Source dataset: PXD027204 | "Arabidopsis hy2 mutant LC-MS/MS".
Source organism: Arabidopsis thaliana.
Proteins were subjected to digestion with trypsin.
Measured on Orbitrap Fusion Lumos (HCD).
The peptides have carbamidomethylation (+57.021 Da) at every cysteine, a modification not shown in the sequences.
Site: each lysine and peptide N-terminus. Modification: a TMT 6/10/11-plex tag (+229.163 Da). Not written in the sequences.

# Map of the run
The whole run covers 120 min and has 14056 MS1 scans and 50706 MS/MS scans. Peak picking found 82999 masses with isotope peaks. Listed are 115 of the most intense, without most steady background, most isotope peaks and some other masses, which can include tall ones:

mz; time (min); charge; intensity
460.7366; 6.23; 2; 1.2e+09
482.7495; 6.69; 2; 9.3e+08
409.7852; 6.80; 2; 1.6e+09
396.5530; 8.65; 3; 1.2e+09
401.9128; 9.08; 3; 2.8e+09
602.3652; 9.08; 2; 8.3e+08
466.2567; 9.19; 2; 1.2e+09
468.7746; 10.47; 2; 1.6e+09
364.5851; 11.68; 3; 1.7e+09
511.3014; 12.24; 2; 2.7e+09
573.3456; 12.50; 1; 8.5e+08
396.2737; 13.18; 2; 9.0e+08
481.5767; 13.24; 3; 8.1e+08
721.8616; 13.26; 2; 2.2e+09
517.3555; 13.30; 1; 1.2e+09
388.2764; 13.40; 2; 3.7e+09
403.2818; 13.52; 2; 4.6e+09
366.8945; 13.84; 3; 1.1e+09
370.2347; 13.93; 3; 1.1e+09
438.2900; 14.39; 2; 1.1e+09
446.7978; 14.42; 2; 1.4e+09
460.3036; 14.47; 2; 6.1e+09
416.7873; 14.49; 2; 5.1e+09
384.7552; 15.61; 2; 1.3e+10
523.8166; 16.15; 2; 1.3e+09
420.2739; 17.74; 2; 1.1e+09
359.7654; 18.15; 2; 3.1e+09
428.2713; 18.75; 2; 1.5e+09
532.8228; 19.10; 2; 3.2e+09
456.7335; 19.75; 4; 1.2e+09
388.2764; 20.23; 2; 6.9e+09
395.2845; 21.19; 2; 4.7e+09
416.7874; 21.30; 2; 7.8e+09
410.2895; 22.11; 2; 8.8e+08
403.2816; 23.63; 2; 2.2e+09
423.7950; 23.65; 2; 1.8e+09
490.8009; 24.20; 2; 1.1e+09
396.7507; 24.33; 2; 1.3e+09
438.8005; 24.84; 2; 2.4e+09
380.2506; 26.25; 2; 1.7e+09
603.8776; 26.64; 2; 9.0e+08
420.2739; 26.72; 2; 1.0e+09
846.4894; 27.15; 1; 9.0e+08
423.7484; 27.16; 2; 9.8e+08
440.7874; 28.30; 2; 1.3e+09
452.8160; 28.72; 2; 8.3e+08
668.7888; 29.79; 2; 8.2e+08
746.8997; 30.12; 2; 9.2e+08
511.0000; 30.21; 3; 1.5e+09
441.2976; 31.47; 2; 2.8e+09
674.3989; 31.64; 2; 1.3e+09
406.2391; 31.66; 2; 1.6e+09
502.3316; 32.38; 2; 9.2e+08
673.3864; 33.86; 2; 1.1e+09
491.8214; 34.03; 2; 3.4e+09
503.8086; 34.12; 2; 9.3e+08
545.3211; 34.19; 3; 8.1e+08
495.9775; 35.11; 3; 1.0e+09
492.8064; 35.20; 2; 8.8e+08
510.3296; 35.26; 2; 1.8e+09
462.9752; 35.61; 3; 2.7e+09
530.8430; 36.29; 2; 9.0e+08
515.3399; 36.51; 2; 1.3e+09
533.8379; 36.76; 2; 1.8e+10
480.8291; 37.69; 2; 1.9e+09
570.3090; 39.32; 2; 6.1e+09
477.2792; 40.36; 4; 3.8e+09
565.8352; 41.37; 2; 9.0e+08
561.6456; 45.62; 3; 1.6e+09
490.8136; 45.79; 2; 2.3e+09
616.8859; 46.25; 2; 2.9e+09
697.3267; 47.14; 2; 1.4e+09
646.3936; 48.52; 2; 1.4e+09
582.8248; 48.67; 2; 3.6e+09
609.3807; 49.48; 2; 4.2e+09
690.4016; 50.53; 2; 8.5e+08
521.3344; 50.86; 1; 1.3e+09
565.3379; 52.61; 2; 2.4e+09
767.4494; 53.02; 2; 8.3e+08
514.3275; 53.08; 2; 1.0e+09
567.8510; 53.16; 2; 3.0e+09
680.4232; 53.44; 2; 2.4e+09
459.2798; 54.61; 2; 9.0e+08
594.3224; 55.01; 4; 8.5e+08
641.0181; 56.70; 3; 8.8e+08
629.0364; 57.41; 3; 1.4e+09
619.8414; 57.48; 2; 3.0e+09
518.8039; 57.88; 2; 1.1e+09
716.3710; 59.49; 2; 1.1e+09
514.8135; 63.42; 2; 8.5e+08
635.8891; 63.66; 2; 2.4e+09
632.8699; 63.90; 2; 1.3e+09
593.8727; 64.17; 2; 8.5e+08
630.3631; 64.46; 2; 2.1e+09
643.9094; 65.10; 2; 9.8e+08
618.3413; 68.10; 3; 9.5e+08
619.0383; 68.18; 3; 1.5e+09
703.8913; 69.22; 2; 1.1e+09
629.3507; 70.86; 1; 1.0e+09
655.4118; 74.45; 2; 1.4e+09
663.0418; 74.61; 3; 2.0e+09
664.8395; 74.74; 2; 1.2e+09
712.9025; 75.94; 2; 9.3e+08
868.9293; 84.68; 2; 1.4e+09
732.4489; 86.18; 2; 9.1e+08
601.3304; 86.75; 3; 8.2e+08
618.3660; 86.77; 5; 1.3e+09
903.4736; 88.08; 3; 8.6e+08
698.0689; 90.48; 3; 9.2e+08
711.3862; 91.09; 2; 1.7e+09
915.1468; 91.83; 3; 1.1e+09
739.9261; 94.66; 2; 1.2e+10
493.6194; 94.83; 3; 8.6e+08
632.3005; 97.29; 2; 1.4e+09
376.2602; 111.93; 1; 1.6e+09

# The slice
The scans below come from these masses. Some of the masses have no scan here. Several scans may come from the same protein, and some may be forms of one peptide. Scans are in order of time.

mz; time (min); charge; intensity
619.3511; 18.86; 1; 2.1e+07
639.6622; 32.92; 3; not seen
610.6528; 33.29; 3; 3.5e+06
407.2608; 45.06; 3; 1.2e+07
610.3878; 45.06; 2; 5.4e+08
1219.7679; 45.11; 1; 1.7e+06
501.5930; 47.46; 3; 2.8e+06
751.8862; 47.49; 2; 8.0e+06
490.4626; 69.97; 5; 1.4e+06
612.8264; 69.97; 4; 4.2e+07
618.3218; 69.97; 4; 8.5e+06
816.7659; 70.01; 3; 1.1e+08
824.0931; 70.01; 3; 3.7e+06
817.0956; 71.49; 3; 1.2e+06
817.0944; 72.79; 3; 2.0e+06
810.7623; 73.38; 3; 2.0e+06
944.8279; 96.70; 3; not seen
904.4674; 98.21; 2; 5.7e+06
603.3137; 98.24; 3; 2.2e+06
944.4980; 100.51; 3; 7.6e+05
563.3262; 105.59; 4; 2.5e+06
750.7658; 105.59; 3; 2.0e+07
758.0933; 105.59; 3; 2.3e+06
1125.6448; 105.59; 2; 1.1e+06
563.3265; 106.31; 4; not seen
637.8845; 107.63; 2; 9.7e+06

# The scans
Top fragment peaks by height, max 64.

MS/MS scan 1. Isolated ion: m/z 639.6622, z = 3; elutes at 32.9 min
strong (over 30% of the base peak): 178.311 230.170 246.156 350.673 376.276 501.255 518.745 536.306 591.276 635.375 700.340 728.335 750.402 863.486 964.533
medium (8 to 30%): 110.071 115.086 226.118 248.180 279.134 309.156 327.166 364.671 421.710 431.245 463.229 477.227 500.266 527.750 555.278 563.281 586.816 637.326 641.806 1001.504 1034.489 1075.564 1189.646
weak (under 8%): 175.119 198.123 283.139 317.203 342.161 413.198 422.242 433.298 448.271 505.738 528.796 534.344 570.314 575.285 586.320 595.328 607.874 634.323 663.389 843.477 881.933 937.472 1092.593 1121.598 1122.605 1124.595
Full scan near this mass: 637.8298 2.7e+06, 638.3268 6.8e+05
First choice: SNCHPQTIDVCK
Estimated probability: 99%
What each peak is: imm. H = 110.071 | int. PQ-CO = 198.123 | int. PQ = 226.118 | cleaved tag = 230.170 | int. PQT-H2O = 309.156 | b1+ = 317.203 | int. PQT = 327.166 | b4++ = 364.671 | y1+ = 376.276 | b5++ = 413.198 | b2+ = 431.245 | b6++ = 477.227 | b7-H2O++ = 518.745 | b7++ = 527.750 | y2+ = 536.306 | int. PQTID = 555.278 | a3+ = 563.281 | b8-H2O++ = 575.285 | y8-H2O++ = 586.320 | y8-NH3++ = 586.816 | b3+ = 591.276 | y8++ = 595.328 | y3+ = 635.375 | b9++ = 641.806 | a4+ = 700.340 | b4+ = 728.335 | y4+ = 750.402 | y5+ = 863.486 | y6+ = 964.533 | y7-NH3+ = 1075.564 | y7+ = 1092.593 | y8+ = 1189.646

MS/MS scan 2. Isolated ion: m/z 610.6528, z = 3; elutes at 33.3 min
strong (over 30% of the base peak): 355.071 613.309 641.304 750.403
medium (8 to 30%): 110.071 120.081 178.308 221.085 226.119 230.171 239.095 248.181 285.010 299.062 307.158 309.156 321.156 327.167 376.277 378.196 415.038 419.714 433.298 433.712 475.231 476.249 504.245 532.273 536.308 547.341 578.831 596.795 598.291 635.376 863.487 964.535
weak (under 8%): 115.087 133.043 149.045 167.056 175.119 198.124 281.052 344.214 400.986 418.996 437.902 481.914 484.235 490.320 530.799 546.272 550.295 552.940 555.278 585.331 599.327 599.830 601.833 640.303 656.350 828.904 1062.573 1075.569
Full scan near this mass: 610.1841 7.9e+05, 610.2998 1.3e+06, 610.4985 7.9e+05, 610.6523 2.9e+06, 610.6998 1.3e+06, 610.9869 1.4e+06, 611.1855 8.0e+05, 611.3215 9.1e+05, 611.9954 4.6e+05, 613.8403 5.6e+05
Compared with scan 1, this peptide measures about 87.03 Da lighter. The peaks in common include scan 1's y1+, y2+, y3+, y4+, y5+ and y6+. Shifted by that mass, divided by the ion's charge: that scan's b2+ to 344.214 (b1+ here), b3+ to 504.245 (b2+ here), b4+ to 641.304 (b3+ here), b4++ to 321.156 (b3++ here), b6++ to 433.712 (b5++ here).
First choice: NCHPQTIDVCK
Estimated probability: 99%
What each peak is: imm. H = 110.071 | imm. C(cam) = 133.043 | int. PQ-CO = 198.124 | int. PQ = 226.119 | cleaved tag = 230.171 | int. PQT-H2O = 309.156 | b3++ = 321.156 | int. PQT = 327.167 | b1+ = 344.214 | y1+ = 376.277 | b5++ = 433.712 | b6-H2O++ = 475.231 | a2+ = 476.249 | b6++ = 484.235 | b2+ = 504.245 | y2+ = 536.308 | int. PQTID = 555.278 | b8++ = 598.291 | a3+ = 613.309 | y3+ = 635.376 | b3+ = 641.304 | y4+ = 750.403 | y5+ = 863.487 | y6+ = 964.535 | y7-NH3+ = 1075.569

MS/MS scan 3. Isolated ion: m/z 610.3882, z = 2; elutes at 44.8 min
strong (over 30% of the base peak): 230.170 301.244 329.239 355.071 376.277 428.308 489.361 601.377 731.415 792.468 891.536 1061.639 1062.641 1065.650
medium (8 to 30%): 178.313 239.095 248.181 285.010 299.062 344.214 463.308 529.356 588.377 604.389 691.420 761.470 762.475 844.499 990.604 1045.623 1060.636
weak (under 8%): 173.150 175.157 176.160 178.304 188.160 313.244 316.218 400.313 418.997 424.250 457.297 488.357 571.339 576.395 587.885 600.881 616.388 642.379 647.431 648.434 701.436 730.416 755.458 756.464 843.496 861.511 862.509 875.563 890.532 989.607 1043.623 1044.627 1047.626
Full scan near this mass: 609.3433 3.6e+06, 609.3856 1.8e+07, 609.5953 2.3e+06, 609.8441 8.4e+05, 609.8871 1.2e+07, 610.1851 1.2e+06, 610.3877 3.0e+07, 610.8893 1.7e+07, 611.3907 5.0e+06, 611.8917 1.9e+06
First choice: VVTSDLK
Estimated probability: 99%
What each peak is: cleaved tag = 230.170 | a1+ = 301.244 | b1+ = 329.239 | y1+ = 376.277 | a2+ = 400.313 | b2+ = 428.308 | y2+ = 489.361 | b3+ = 529.356 | precursor-H2O++ = 601.377 | y3+ = 604.389 | b4+ = 616.388 | y4+ = 691.420 | b5+ = 731.415 | y5+ = 792.468 | b6+ = 844.499 | y6+ = 891.536
Probably co-isolated: NINALSK, charge 2, m/z 609.39; its peaks: b2+ = 457.297 | y2+ = 463.308 | b3+ = 571.339 | y3+ = 576.395 | b4+ = 642.379 | y4+ = 647.431 | b5+ = 755.458 | y5+ = 761.470

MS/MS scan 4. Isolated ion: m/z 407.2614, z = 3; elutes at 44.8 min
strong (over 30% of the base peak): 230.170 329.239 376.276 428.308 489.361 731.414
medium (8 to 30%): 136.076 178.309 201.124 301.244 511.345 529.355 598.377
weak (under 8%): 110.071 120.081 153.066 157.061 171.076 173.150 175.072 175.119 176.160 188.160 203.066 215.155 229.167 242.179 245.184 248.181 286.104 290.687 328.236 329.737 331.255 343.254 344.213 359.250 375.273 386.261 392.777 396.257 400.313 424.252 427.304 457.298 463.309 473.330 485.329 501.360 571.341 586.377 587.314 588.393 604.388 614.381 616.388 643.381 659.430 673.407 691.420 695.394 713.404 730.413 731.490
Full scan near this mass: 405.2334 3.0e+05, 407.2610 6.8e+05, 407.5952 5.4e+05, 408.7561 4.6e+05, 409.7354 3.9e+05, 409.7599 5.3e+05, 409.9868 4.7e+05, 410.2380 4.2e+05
The same neutral mass as scan 3, at another charge and at about the same time. Recurring here: scan 3's b2+, b3+, b4+, b5+, y1+, y2+, y3+ and y4+.
First choice: VVTSDLK
Estimated probability: 98%
What each peak is: int. SD-CO = 175.072 | int. VT = 201.124 | int. SD = 203.066 | cleaved tag = 230.170 | y2++ = 245.184 | a1+ = 301.244 | b1+ = 329.239 | y1-NH3+ = 359.250 | y1+ = 376.276 | a2+ = 400.313 | b2+ = 428.308 | y2+ = 489.361 | a3+ = 501.360 | b3-H2O+ = 511.345 | b3+ = 529.355 | y3-H2O+ = 586.377 | a4+ = 588.393 | b4-H2O+ = 598.377 | y3+ = 604.388 | b4+ = 616.388 | y4-H2O+ = 673.407 | y4+ = 691.420 | b5-H2O+ = 713.404 | b5+ = 731.414

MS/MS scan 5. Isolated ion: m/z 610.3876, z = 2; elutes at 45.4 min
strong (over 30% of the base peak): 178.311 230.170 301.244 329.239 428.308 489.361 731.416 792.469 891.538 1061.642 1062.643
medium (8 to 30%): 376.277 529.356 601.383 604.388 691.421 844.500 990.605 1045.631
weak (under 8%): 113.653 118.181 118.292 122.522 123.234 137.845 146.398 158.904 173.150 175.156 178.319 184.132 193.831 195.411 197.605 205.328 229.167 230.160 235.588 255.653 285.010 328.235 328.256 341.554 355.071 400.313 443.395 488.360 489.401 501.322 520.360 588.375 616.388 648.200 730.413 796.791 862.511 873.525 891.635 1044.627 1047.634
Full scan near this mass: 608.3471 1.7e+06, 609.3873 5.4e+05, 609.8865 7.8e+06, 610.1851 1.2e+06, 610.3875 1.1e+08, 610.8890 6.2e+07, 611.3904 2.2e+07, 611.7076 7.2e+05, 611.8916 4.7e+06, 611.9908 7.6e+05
Same precursor as scan 3. Recurring here: that scan's b5+, b6+, y1+, y2+, y3+, y4+, y5+ and y6+.
First choice: VVTSDLK
Estimated probability: 99%
What each peak is: cleaved tag = 230.170 | a1+ = 301.244 | b1+ = 329.239 | y1+ = 376.277 | a2+ = 400.313 | b2+ = 428.308 | y2+ = 489.361 | b3+ = 529.356 | precursor-H2O++ = 601.383 | y3+ = 604.388 | b4+ = 616.388 | y4+ = 691.421 | b5+ = 731.416 | y5+ = 792.469 | b6+ = 844.500 | y6-H2O+ = 873.525 | y6+ = 891.538

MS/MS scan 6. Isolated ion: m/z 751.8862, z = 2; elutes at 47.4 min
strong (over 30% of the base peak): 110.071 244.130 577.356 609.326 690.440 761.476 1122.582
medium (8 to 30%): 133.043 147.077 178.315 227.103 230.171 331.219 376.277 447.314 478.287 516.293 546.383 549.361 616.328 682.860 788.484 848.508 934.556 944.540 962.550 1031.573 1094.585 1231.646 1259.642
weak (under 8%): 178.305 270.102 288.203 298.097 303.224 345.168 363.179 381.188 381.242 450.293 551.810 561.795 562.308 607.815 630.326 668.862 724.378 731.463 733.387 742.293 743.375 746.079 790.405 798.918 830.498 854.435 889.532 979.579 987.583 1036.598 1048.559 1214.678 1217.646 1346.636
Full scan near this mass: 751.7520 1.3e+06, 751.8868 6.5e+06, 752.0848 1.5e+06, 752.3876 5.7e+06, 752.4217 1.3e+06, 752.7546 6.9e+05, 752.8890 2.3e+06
First choice: TFVIASNCHPQ
Estimated probability: 99%
What each peak is: imm. H = 110.071 | imm. C(cam) = 133.043 | y1+ = 147.077 | y2-NH3+ = 227.103 | cleaved tag = 230.171 | y2+ = 244.130 | int. CH-CO = 270.102 | int. CH = 298.097 | a1+ = 303.224 | b1+ = 331.219 | y3-H2O+ = 363.179 | y3+ = 381.188 | a2+ = 450.293 | b2+ = 478.287 | a3+ = 549.361 | b3+ = 577.356 | b9++ = 630.326 | b4+ = 690.440 | y6+ = 742.293 | precursor-NH3++ = 743.375 | b5+ = 761.476 | b6-H2O+ = 830.498 | b6+ = 848.508 | a7+ = 934.556 | b7-H2O+ = 944.540 | b7+ = 962.550 | a8+ = 1094.585 | b8+ = 1122.582 | a9+ = 1231.646 | b9+ = 1259.642

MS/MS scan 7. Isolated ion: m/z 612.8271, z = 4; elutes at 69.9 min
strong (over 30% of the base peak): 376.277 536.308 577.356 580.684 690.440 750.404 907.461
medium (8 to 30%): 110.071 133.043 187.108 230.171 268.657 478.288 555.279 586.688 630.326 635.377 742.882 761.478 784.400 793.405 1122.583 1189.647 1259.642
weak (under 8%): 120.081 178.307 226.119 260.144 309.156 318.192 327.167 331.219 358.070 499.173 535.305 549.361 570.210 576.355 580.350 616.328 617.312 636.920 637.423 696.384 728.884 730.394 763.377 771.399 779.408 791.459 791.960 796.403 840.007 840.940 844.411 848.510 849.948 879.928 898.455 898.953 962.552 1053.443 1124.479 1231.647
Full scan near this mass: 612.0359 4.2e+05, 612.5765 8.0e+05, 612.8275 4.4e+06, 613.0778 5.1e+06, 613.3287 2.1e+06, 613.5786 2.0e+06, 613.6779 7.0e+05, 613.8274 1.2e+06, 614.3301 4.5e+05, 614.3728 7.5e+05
Compared with scan 1, this peptide measures about 531.31 Da heavier. Shared peaks include scan 1's y1+, y2+, y3+, y4+ and y8+. Moved by the same mass, divided by the ion's charge: scan 1's b1+ to 848.510 (b6+ here), b2+ to 962.552 (b7+ here), b3+ to 1122.583 (b8+ here), b4+ to 1259.642 (b9+ here), b4++ to 630.326 (b9++ here).
First choice: TFVIASNCHPQTIDVCK
Estimated probability: 99%
What each peak is: imm. H = 110.071 | imm. F = 120.081 | imm. C(cam) = 133.043 | int. PQ = 226.119 | cleaved tag = 230.171 | y2-NH3++ = 260.144 | y2++ = 268.657 | int. PQT-H2O = 309.156 | y3++ = 318.192 | int. PQT = 327.167 | b1+ = 331.219 | y1+ = 376.277 | b2+ = 478.288 | int. SNCH = 499.173 | y2+ = 536.308 | a3+ = 549.361 | int. PQTID = 555.279 | b3+ = 577.356 | b9++ = 630.326 | y3+ = 635.377 | b4+ = 690.440 | b11++ = 742.882 | y4+ = 750.404 | b5+ = 761.478 | b12-H2O++ = 784.400 | b12++ = 793.405 | b13-H2O++ = 840.940 | y12++ = 844.411 | b6+ = 848.510 | b13++ = 849.948 | y13++ = 879.928 | b14-H2O++ = 898.455 | b14-NH3++ = 898.953 | b14++ = 907.461 | b7+ = 962.552 | b8+ = 1122.583 | y8+ = 1189.647 | a9+ = 1231.647 | b9+ = 1259.642

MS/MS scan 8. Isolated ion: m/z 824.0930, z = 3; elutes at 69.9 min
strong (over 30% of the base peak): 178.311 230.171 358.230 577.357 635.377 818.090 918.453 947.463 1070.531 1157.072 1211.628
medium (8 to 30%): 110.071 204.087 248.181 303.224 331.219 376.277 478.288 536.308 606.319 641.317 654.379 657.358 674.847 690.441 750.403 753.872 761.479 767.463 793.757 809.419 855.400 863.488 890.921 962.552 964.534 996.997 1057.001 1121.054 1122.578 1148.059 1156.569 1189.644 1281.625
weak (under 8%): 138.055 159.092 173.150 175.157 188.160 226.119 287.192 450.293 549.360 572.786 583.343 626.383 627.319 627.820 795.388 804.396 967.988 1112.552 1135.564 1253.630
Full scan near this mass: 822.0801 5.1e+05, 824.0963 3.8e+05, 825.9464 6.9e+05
First choice: no confident match

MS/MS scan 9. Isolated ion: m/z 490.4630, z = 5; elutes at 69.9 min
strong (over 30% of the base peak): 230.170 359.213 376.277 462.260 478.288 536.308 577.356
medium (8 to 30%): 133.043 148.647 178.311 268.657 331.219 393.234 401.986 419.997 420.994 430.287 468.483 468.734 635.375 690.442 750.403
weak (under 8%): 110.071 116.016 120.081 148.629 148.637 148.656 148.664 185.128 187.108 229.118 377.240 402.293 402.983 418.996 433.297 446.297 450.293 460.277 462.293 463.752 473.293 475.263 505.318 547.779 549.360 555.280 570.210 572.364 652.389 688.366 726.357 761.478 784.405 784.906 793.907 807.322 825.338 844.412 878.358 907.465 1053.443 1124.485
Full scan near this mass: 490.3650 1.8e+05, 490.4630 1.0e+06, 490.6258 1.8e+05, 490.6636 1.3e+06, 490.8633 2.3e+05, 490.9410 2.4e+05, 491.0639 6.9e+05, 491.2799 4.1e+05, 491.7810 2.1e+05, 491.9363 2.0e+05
The same neutral mass as scan 7, at another charge and at about the same time. Shared peaks include scan 7's b5+, b14++, y1+, y2+, y2++, y3+, y4+ and y12++.
First choice: TFVIASNCHPQTIDVCK
Estimated probability: 99%
What each peak is: imm. H = 110.071 | imm. F = 120.081 | imm. C(cam) = 133.043 | int. IA = 185.128 | int. ID = 229.118 | cleaved tag = 230.170 | y2++ = 268.657 | b1+ = 331.219 | y1+ = 376.277 | a2+ = 450.293 | b2-H2O+ = 460.277 | b2+ = 478.288 | y2+ = 536.308 | a3+ = 549.360 | int. PQTID = 555.280 | b3+ = 577.356 | y3+ = 635.375 | b4+ = 690.442 | y4+ = 750.403 | b5+ = 761.478 | b12-H2O++ = 784.405 | b12-H2O++ isotope = 784.906 | y12++ = 844.412 | b14++ = 907.465

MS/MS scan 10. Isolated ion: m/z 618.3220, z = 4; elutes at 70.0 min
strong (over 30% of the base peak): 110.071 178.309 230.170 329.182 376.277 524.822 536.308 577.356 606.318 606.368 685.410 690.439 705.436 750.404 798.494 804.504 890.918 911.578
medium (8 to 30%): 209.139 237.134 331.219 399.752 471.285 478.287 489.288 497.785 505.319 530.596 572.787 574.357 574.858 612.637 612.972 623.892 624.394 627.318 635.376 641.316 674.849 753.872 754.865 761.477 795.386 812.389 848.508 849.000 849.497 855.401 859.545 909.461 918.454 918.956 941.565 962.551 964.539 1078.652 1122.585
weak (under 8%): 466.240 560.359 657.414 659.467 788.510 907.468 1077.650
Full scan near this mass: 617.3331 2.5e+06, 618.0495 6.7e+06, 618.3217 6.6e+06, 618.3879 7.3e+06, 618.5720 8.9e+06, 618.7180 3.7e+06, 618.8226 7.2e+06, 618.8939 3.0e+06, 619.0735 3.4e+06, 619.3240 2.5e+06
First choice: not identified

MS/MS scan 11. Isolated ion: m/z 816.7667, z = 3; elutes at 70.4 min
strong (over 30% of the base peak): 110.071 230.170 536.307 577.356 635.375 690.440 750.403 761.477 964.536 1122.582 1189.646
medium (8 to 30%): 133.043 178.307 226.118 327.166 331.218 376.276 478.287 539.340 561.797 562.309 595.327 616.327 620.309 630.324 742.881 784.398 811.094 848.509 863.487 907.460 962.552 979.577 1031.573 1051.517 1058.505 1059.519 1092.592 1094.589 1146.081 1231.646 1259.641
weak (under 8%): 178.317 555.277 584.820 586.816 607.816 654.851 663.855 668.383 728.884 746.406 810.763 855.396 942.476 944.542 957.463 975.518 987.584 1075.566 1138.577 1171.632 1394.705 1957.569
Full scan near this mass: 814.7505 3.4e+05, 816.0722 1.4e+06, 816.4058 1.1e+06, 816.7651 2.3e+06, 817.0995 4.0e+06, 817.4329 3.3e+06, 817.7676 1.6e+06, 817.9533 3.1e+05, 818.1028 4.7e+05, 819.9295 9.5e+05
Same neutral mass as scan 9, in a different charge state and at about the same time. Recurring here: scan 9's b3+, b4+, b5+, b14++, y1+, y2+, y3+ and y4+.
First choice: TFVIASNCHPQTIDVCK
Estimated probability: 99%
What each peak is: imm. H = 110.071 | imm. C(cam) = 133.043 | int. PQ = 226.118 | cleaved tag = 230.170 | int. PQT = 327.166 | b1+ = 331.218 | y1+ = 376.276 | b2+ = 478.287 | y2+ = 536.307 | int. PQTID = 555.277 | b3+ = 577.356 | y8-NH3++ = 586.816 | y8++ = 595.327 | b9++ = 630.324 | y3+ = 635.375 | y9-H2O++ = 654.851 | y9++ = 663.855 | b4+ = 690.440 | b11++ = 742.881 | y4+ = 750.403 | b5+ = 761.477 | b12-H2O++ = 784.398 | precursor-H2O+++ = 810.763 | precursor-NH3+++ = 811.094 | b6+ = 848.509 | y5+ = 863.487 | b14++ = 907.460 | b7-H2O+ = 944.542 | b7+ = 962.552 | y6+ = 964.536 | y7-NH3+ = 1075.566 | y7+ = 1092.592 | a8+ = 1094.589 | b8+ = 1122.582 | y8-H2O+ = 1171.632 | y8+ = 1189.646 | a9+ = 1231.646 | b9+ = 1259.641

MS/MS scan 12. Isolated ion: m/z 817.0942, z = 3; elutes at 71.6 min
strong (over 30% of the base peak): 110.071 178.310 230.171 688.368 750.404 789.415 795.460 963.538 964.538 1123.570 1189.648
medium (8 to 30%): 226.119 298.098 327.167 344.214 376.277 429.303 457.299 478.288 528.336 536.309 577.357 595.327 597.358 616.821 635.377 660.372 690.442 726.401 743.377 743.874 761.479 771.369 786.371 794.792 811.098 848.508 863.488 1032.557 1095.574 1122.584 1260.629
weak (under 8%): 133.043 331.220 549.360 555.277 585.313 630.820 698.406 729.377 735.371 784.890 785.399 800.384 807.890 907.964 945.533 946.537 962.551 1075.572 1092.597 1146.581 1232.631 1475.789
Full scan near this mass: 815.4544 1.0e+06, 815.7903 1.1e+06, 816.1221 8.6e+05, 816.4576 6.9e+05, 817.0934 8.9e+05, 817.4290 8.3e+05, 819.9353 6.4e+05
Compared with scan 7, this peptide measures about 0.98 Da heavier. The peaks in common include scan 7's b4+, b5+, b6+, y1+, y2+, y3+, y4+ and y8+. Shifted by that mass, divided by the ion's charge: scan 7's b7+ to 963.538, b8+ to 1123.570, b9+ to 1260.629, b9++ to 630.820, b11++ to 743.377.
First choice: TFVIASN(deam)CHPQTIDVCK
Estimated probability: 99%
What each peak is: imm. H = 110.071 | imm. C(cam) = 133.043 | int. PQ = 226.119 | cleaved tag = 230.171 | int. CH = 298.098 | int. PQT = 327.167 | b1+ = 331.220 | y1+ = 376.277 | b2+ = 478.288 | y2+ = 536.309 | a3+ = 549.360 | int. PQTID = 555.277 | b3+ = 577.357 | y8++ = 595.327 | b9++ = 630.820 | y3+ = 635.377 | b4+ = 690.442 | b11++ = 743.377 | y10++ = 743.874 | y4+ = 750.404 | b5+ = 761.479 | b12-H2O++ = 784.890 | b12-H2O++ isotope = 785.399 | precursor-H2O+++ = 811.098 | b6+ = 848.508 | y5+ = 863.488 | b7-H2O+ = 945.533 | b7-H2O+ isotope = 946.537 | b7+ = 963.538 | y6+ = 964.538 | y7-NH3+ = 1075.572 | y7+ = 1092.597 | a8+ = 1095.574 | b8+ = 1123.570 | y8+ = 1189.648 | a9+ = 1232.631 | b9+ = 1260.629

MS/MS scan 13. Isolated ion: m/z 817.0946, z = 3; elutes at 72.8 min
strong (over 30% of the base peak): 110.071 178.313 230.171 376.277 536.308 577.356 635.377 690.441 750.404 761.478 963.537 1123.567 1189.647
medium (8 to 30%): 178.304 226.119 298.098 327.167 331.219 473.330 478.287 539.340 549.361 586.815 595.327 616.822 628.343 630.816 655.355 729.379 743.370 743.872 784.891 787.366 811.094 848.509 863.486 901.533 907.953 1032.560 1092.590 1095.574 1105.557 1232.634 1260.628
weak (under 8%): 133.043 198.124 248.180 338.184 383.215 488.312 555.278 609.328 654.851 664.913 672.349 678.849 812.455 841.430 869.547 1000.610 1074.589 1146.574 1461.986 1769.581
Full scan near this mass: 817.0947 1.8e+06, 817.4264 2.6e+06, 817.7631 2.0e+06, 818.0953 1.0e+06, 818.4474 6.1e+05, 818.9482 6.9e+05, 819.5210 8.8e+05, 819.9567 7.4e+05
Same precursor as scan 12. The peaks in common include scan 12's y2+, y3+, y4+, y5+, y7+, y8+, y8++ and y10++.
First choice: TFVIASN(deam)CHPQTIDVCK
Estimated probability: 99%
What each peak is: imm. H = 110.071 | imm. C(cam) = 133.043 | int. PQ-CO = 198.124 | int. PQ = 226.119 | cleaved tag = 230.171 | int. CH = 298.098 | int. PQT = 327.167 | b1+ = 331.219 | y1+ = 376.277 | b2+ = 478.287 | y2+ = 536.308 | a3+ = 549.361 | int. PQTID = 555.278 | b3+ = 577.356 | y8-NH3++ = 586.815 | y8++ = 595.327 | b9++ = 630.816 | y3+ = 635.377 | y9-H2O++ = 654.851 | y9-H2O++ isotope = 655.355 | b4+ = 690.441 | b11++ = 743.370 | y10++ = 743.872 | y4+ = 750.404 | b5+ = 761.478 | b12-H2O++ = 784.891 | precursor-H2O+++ = 811.094 | b13-H2O++ = 841.430 | b6+ = 848.509 | y5+ = 863.486 | b14++ = 907.953 | b7+ = 963.537 | y7-H2O+ = 1074.589 | y7+ = 1092.590 | a8+ = 1095.574 | b8-H2O+ = 1105.557 | b8+ = 1123.567 | y8+ = 1189.647 | a9+ = 1232.634 | b9+ = 1260.628

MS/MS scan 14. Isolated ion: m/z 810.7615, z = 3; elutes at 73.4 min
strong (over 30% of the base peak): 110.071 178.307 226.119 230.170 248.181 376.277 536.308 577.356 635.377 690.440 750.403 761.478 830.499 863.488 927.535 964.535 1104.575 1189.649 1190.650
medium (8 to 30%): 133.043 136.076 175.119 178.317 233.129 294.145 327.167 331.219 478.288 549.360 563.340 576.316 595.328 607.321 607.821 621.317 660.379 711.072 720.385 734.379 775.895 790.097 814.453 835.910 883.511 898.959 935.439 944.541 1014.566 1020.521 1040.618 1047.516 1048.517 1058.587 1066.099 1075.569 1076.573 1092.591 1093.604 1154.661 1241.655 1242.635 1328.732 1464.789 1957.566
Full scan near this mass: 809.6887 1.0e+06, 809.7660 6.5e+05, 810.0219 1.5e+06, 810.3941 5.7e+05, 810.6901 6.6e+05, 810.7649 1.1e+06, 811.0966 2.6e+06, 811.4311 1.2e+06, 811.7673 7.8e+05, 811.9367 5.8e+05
Against scan 11, this peptide measures about 18.02 Da lighter. Recurring here: scan 11's y2+, y3+, y4+, y5+, y6+, y7+, y8+ and y8++. Shifted by that mass, divided by the ion's charge: scan 11's b6+ to 830.499, b7+ to 944.541, b8+ to 1104.575, b9++ to 621.317.
First choice: TFVIAS(-h2o)NCHPQTIDVCK
Estimated probability: 90%
What each peak is: imm. H = 110.071 | imm. C(cam) = 133.043 | int. PQ = 226.119 | cleaved tag = 230.170 | int. PQT = 327.167 | b1+ = 331.219 | y1+ = 376.277 | b2+ = 478.288 | y2+ = 536.308 | a3+ = 549.360 | b3+ = 577.356 | y8++ = 595.328 | b9++ = 621.317 | y3+ = 635.377 | b4+ = 690.440 | y4+ = 750.403 | b5+ = 761.478 | b6+ = 830.499 | y5+ = 863.488 | b7+ = 944.541 | y6+ = 964.535 | y7-NH3+ = 1075.569 | a8+ = 1076.573 | y7+ = 1092.591 | y7+ isotope = 1093.604 | b8+ = 1104.575 | y8+ = 1189.649 | y8+ isotope = 1190.650

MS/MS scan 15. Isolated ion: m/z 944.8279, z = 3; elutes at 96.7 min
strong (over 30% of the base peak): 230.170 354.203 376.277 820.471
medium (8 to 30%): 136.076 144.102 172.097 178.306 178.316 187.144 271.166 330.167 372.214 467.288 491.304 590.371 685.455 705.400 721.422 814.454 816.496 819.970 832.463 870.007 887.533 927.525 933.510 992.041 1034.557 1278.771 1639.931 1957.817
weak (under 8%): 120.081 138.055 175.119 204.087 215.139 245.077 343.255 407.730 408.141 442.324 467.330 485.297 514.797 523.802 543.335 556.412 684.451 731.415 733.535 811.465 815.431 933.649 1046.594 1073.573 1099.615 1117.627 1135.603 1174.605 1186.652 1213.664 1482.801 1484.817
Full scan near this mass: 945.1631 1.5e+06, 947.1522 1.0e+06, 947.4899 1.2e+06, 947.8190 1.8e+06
First choice: VVDSTTITASFDETTTLDDVDK via the M+1 peak
Estimated probability: 90%
What each peak is: imm. F = 120.081 | cleaved tag = 230.170 | int. TLD = 330.167 | y1+ = 376.277 | y2+ = 491.304 | b3+ = 543.335 | y3+ = 590.371 | y4+ = 705.400 | b5+ = 731.415 | b6-H2O+ = 814.454 | b6+ = 832.463 | y6+ = 933.510 | y7+ = 1034.557 | b8+ = 1046.594 | b9-H2O+ = 1099.615 | b9+ = 1117.627 | y8+ = 1135.603 | b10-H2O+ = 1186.652

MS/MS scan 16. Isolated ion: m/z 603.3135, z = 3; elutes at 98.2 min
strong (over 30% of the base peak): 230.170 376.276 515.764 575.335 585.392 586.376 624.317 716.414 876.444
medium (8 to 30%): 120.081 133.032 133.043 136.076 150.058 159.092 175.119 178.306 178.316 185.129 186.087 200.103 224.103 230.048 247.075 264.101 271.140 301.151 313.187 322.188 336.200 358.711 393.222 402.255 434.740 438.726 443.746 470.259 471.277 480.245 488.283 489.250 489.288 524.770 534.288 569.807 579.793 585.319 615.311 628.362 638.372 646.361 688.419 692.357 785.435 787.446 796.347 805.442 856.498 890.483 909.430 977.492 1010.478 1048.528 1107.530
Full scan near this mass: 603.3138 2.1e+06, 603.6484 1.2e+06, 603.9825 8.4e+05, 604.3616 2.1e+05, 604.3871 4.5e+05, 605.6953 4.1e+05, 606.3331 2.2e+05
First choice: ATSNICTAQALLANM
Estimated probability: 99%
What each peak is: imm. C(cam) = 133.043 | y1+ = 150.058 | cleaved tag = 230.170 | y2-NH3+ = 247.075 | y2+ = 264.101 | int. AQA = 271.140 | int. TAQ = 301.151 | int. QAL = 313.187 | b2+ = 402.255 | b3-H2O+ = 471.277 | b3+ = 489.288 | b4-H2O+ = 585.319 | y6-NH3+ = 615.311 | a5+ = 688.419 | b5+ = 716.414 | b6+ = 876.444 | b7+ = 977.492 | b8+ = 1048.528

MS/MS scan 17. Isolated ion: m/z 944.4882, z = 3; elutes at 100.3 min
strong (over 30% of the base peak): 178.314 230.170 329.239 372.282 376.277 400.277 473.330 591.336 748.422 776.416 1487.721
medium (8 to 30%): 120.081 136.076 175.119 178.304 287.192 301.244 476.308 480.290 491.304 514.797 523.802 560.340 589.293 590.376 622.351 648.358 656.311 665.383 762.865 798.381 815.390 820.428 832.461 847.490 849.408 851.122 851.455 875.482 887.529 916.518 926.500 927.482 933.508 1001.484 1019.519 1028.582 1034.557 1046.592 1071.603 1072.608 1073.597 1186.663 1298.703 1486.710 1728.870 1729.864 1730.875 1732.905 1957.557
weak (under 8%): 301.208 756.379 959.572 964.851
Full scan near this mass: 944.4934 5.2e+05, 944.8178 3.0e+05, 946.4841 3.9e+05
First choice: VVDSTTITASFDETTTLDDVDK
Estimated probability: 90%
What each peak is: imm. F = 120.081 | cleaved tag = 230.170 | a1+ = 301.244 | b1+ = 329.239 | y1+ = 376.277 | y2+ = 491.304 | y3+ = 590.376 | y5+ = 820.428 | b6+ = 832.461 | y13-NH3++ = 849.408 | y6+ = 933.508 | b8-H2O+ = 1028.582 | y7+ = 1034.557 | b8+ = 1046.592 | b10-H2O+ = 1186.663
Probably co-isolated: GLPFLEANPEPWMR, charge 2, m/z 943.49; its peaks: y1+ = 175.119 | b2+ = 400.277 | y4+ = 589.293 | y6+ = 815.390 | b8+ = 1071.603 | y12+ = 1486.710

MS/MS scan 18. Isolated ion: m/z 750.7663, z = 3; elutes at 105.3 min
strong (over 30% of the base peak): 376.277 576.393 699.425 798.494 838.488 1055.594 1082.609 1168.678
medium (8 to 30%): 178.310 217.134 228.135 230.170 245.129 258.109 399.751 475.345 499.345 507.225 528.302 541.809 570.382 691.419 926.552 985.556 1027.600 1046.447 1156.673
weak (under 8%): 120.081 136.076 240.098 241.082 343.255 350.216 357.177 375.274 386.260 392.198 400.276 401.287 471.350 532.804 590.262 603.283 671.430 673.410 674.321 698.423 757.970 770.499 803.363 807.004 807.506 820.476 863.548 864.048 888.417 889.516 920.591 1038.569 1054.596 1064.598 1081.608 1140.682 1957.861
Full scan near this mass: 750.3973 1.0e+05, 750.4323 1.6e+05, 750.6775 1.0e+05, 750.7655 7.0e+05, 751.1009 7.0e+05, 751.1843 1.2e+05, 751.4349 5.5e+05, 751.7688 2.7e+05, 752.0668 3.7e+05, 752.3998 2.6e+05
First choice: LGVAEVQELPFFDTVK
Estimated probability: 99%
What each peak is: imm. F = 120.081 | int. PF-CO = 217.134 | int. VQ = 228.135 | cleaved tag = 230.170 | int. QE-H2O = 240.098 | int. PF = 245.129 | int. QE = 258.109 | b1+ = 343.255 | int. EVQ = 357.177 | y1+ = 376.277 | int. PFF = 392.198 | b2+ = 400.276 | a3+ = 471.350 | y2+ = 475.345 | b3+ = 499.345 | int. PFFD = 507.225 | y7-H2O++ = 532.804 | y7++ = 541.809 | b4+ = 570.382 | y3+ = 576.393 | a5+ = 671.430 | y4-H2O+ = 673.410 | y4+ = 691.419 | b5+ = 699.425 | a6+ = 770.499 | b6+ = 798.494 | y5-H2O+ = 820.476 | y5+ = 838.488 | b7+ = 926.552 | y6+ = 985.556 | a8+ = 1027.600 | b8-NH3+ = 1038.569 | b8+ = 1055.594 | y7-H2O+ = 1064.598 | y7+ = 1082.609 | a9+ = 1140.682 | b9+ = 1168.678

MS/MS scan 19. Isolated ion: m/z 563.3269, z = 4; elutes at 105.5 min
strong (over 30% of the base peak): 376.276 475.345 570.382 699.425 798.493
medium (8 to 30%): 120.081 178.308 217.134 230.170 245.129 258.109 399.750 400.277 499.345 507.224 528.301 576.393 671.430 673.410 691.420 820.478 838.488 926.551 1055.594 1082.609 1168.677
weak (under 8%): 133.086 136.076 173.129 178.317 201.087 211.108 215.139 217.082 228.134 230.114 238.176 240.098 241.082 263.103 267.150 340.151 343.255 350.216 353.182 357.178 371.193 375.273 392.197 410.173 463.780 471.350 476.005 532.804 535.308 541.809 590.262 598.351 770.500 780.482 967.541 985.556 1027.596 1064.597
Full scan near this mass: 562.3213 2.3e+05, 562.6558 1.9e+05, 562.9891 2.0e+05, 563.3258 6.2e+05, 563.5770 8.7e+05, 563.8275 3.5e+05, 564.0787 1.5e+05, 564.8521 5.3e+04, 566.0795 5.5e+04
Same neutral mass as scan 18, at another charge and at about the same time. Recurring here: that scan's y1+, y2+, y3+, y4+, y5+, y6+, y7+ and y7++.
First choice: LGVAEVQELPFFDTVK
Estimated probability: 99%
What each peak is: imm. F = 120.081 | int. AE = 201.087 | int. DT = 217.082 | int. PF-CO = 217.134 | int. VQ = 228.134 | int. QE-CO = 230.114 | cleaved tag = 230.170 | y2++ = 238.176 | int. QE-H2O = 240.098 | int. PF = 245.129 | int. QE = 258.109 | int. FD = 263.103 | b1+ = 343.255 | int. QEL-H2O = 353.182 | int. EVQ = 357.178 | int. QEL = 371.193 | y1+ = 376.276 | int. PFF = 392.197 | b2+ = 400.277 | int. FFD = 410.173 | a3+ = 471.350 | y2+ = 475.345 | b3+ = 499.345 | int. PFFD = 507.224 | y7-H2O++ = 532.804 | y7++ = 541.809 | b4+ = 570.382 | y3+ = 576.393 | y8++ = 598.351 | a5+ = 671.430 | y4-H2O+ = 673.410 | y4+ = 691.420 | b5+ = 699.425 | a6+ = 770.500 | b6-H2O+ = 780.482 | b6+ = 798.493 | y5-H2O+ = 820.478 | y5+ = 838.488 | b7+ = 926.551 | y6-H2O+ = 967.541 | y6+ = 985.556 | a8+ = 1027.596 | b8+ = 1055.594 | y7-H2O+ = 1064.597 | y7+ = 1082.609 | b9+ = 1168.677

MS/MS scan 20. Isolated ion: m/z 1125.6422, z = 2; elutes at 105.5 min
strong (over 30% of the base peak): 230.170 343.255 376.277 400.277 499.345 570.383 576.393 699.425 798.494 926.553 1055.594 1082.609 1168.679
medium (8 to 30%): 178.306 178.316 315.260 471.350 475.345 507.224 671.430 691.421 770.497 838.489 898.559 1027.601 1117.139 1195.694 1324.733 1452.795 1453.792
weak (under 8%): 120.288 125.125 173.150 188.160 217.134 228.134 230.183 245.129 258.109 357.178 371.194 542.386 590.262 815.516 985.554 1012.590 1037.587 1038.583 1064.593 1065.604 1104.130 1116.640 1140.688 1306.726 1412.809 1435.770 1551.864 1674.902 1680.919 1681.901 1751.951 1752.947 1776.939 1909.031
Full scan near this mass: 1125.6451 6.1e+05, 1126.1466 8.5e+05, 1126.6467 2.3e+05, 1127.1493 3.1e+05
Same neutral mass as scan 18, in a different charge state and at about the same time. The peaks in common include scan 18's b9+, y1+, y2+, y3+, y4+, y5+, y6+ and y7+.
First choice: LGVAEVQELPFFDTVK
Estimated probability: 99%
What each peak is: int. PF-CO = 217.134 | int. VQ = 228.134 | cleaved tag = 230.170 | int. PF = 245.129 | int. QE = 258.109 | a1+ = 315.260 | b1+ = 343.255 | int. EVQ = 357.178 | int. QEL = 371.194 | y1+ = 376.277 | b2+ = 400.277 | a3+ = 471.350 | y2+ = 475.345 | b3+ = 499.345 | int. PFFD = 507.224 | a4+ = 542.386 | b4+ = 570.383 | y3+ = 576.393 | a5+ = 671.430 | y4+ = 691.421 | b5+ = 699.425 | a6+ = 770.497 | b6+ = 798.494 | y5+ = 838.489 | a7+ = 898.559 | b7+ = 926.553 | y6+ = 985.554 | a8+ = 1027.601 | b8-H2O+ = 1037.587 | b8+ = 1055.594 | y7-H2O+ = 1064.593 | y7-H2O+ isotope = 1065.604 | y7+ = 1082.609 | precursor-H2O++ = 1116.640 | precursor-NH3++ = 1117.139 | a9+ = 1140.688 | b9+ = 1168.679 | y8+ = 1195.694 | y9-H2O+ = 1306.726 | y9+ = 1324.733 | b11+ = 1412.809 | y10-NH3+ = 1435.770 | y10+ = 1452.795 | y10+ isotope = 1453.792 | y11+ = 1551.864 | b13+ = 1674.902 | y12+ = 1680.919 | y13+ = 1751.951 | y13+ isotope = 1752.947

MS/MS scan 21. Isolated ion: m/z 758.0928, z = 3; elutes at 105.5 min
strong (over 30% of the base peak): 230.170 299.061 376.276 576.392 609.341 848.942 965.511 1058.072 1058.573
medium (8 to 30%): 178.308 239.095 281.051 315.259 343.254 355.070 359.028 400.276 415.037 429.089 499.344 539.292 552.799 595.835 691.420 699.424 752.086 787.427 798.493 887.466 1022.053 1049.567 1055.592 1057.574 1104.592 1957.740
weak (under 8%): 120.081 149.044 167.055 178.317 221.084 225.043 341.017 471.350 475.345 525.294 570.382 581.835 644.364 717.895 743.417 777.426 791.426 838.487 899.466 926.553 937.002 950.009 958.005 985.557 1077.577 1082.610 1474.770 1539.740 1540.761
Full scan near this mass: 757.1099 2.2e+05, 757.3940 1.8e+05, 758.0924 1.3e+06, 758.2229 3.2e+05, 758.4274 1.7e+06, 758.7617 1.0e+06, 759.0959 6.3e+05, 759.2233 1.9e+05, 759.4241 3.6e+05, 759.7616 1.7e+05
First choice: unknown

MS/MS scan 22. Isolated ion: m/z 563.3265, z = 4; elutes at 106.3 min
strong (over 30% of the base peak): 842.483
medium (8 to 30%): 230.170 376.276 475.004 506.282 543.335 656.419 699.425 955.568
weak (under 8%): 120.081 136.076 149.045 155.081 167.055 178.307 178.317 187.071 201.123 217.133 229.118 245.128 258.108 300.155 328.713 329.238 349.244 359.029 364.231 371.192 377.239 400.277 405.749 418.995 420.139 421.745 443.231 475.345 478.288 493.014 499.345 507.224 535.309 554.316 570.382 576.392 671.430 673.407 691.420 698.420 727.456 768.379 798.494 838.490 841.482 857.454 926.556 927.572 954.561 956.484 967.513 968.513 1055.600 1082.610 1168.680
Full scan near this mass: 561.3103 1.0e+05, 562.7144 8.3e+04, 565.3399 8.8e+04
Same neutral mass as scan 18, at another charge. Shared peaks include that scan's b8+, b9+, y1+, y2+, y3+, y4+, y5+ and y7+.
First choice: LGVAEVQELPFFDTVK
Estimated probability: 99%
What each peak is: imm. F = 120.081 | cleaved tag = 230.170 | int. VAE = 300.155 | int. QEL = 371.192 | y1+ = 376.276 | b2+ = 400.277 | y2+ = 475.345 | b3+ = 499.345 | int. PFFD = 507.224 | b4+ = 570.382 | y3+ = 576.392 | a5+ = 671.430 | y4-H2O+ = 673.407 | y4+ = 691.420 | b5+ = 699.425 | b6+ = 798.494 | y5+ = 838.490 | b7+ = 926.556 | b8+ = 1055.600 | y7+ = 1082.610 | b9+ = 1168.680

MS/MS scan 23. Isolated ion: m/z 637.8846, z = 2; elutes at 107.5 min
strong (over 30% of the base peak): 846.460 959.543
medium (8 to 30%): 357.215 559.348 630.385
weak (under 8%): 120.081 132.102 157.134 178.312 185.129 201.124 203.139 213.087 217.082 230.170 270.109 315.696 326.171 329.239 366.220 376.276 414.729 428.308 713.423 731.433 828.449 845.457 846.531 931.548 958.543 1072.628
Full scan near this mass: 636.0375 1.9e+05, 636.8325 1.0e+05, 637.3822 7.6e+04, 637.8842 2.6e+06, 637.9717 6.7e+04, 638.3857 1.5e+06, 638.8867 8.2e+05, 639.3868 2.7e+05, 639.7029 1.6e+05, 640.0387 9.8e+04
First choice: VVMATDLLAL
Estimated probability: 99%
What each peak is: y1+ = 132.102 | y2-H2O+ = 185.129 | y2+ = 203.139 | int. TD = 217.082 | cleaved tag = 230.170 | b1+ = 329.239 | b2+ = 428.308 | b3+ = 559.348 | b4+ = 630.385 | b5-H2O+ = 713.423 | b5+ = 731.433 | b6-H2O+ = 828.449 | b6+ = 846.460 | a7+ = 931.548 | b7+ = 959.543 | b8+ = 1072.628

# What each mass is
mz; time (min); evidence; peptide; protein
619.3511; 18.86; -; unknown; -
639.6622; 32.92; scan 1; SNCHPQTIDVCK; GLDP1 (or a close relative)
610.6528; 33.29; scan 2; NCHPQTIDVCK; GLDP1 (or a close relative)
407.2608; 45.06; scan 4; VVTSDLK; GLDP1
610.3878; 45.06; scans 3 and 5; VVTSDLK; GLDP1
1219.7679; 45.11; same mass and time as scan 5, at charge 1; VVTSDLK; GLDP1
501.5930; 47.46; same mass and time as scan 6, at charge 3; TFVIASNCHPQ; GLDP1 (or a close relative)
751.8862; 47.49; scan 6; TFVIASNCHPQ; GLDP1 (or a close relative)
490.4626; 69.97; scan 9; TFVIASNCHPQTIDVCK; GLDP1 (or a close relative)
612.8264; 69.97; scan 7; TFVIASNCHPQTIDVCK; GLDP1 (or a close relative)
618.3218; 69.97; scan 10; unknown; -
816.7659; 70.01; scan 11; TFVIASNCHPQTIDVCK; GLDP1 (or a close relative)
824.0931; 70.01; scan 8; unknown; -
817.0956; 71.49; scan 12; TFVIASN(deam)CHPQTIDVCK; GLDP1 (or a close relative)
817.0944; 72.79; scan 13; TFVIASN(deam)CHPQTIDVCK; GLDP1 (or a close relative)
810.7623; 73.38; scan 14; TFVIAS(-h2o)NCHPQTIDVCK; GLDP1 (or a close relative)
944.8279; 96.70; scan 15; VVDSTTITASFDETTTLDDVDK via the M+1 peak; GLDP1
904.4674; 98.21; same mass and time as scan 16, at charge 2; ATSNICTAQALLANM; GLDP1 (or a close relative)
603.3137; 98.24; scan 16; ATSNICTAQALLANM; GLDP1 (or a close relative)
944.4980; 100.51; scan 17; VVDSTTITASFDETTTLDDVDK; GLDP1
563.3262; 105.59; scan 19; LGVAEVQELPFFDTVK; GLDP1
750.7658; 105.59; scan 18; LGVAEVQELPFFDTVK; GLDP1
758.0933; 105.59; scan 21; unknown; -
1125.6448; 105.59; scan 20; LGVAEVQELPFFDTVK; GLDP1
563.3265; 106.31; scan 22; LGVAEVQELPFFDTVK; GLDP1
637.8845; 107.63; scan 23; VVMATDLLAL; GLDP1 (or a close relative)

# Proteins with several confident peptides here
- Scans 1, 2, 3, 4, 5, 6, 7, 9, 11, 12, 13, 14, 15, 16, 17, 18, 19, 20, 22 and 23: 9 peptides of Glycine dehydrogenase (decarboxylating) 1, mitochondrial (GLDP1, Q94B78). These scans cover residues 238-254, 264-270, 310-319, 397-411, 445-460 and 482-503 of its 1037 residues. 6 of the peptides could also come from a close relative.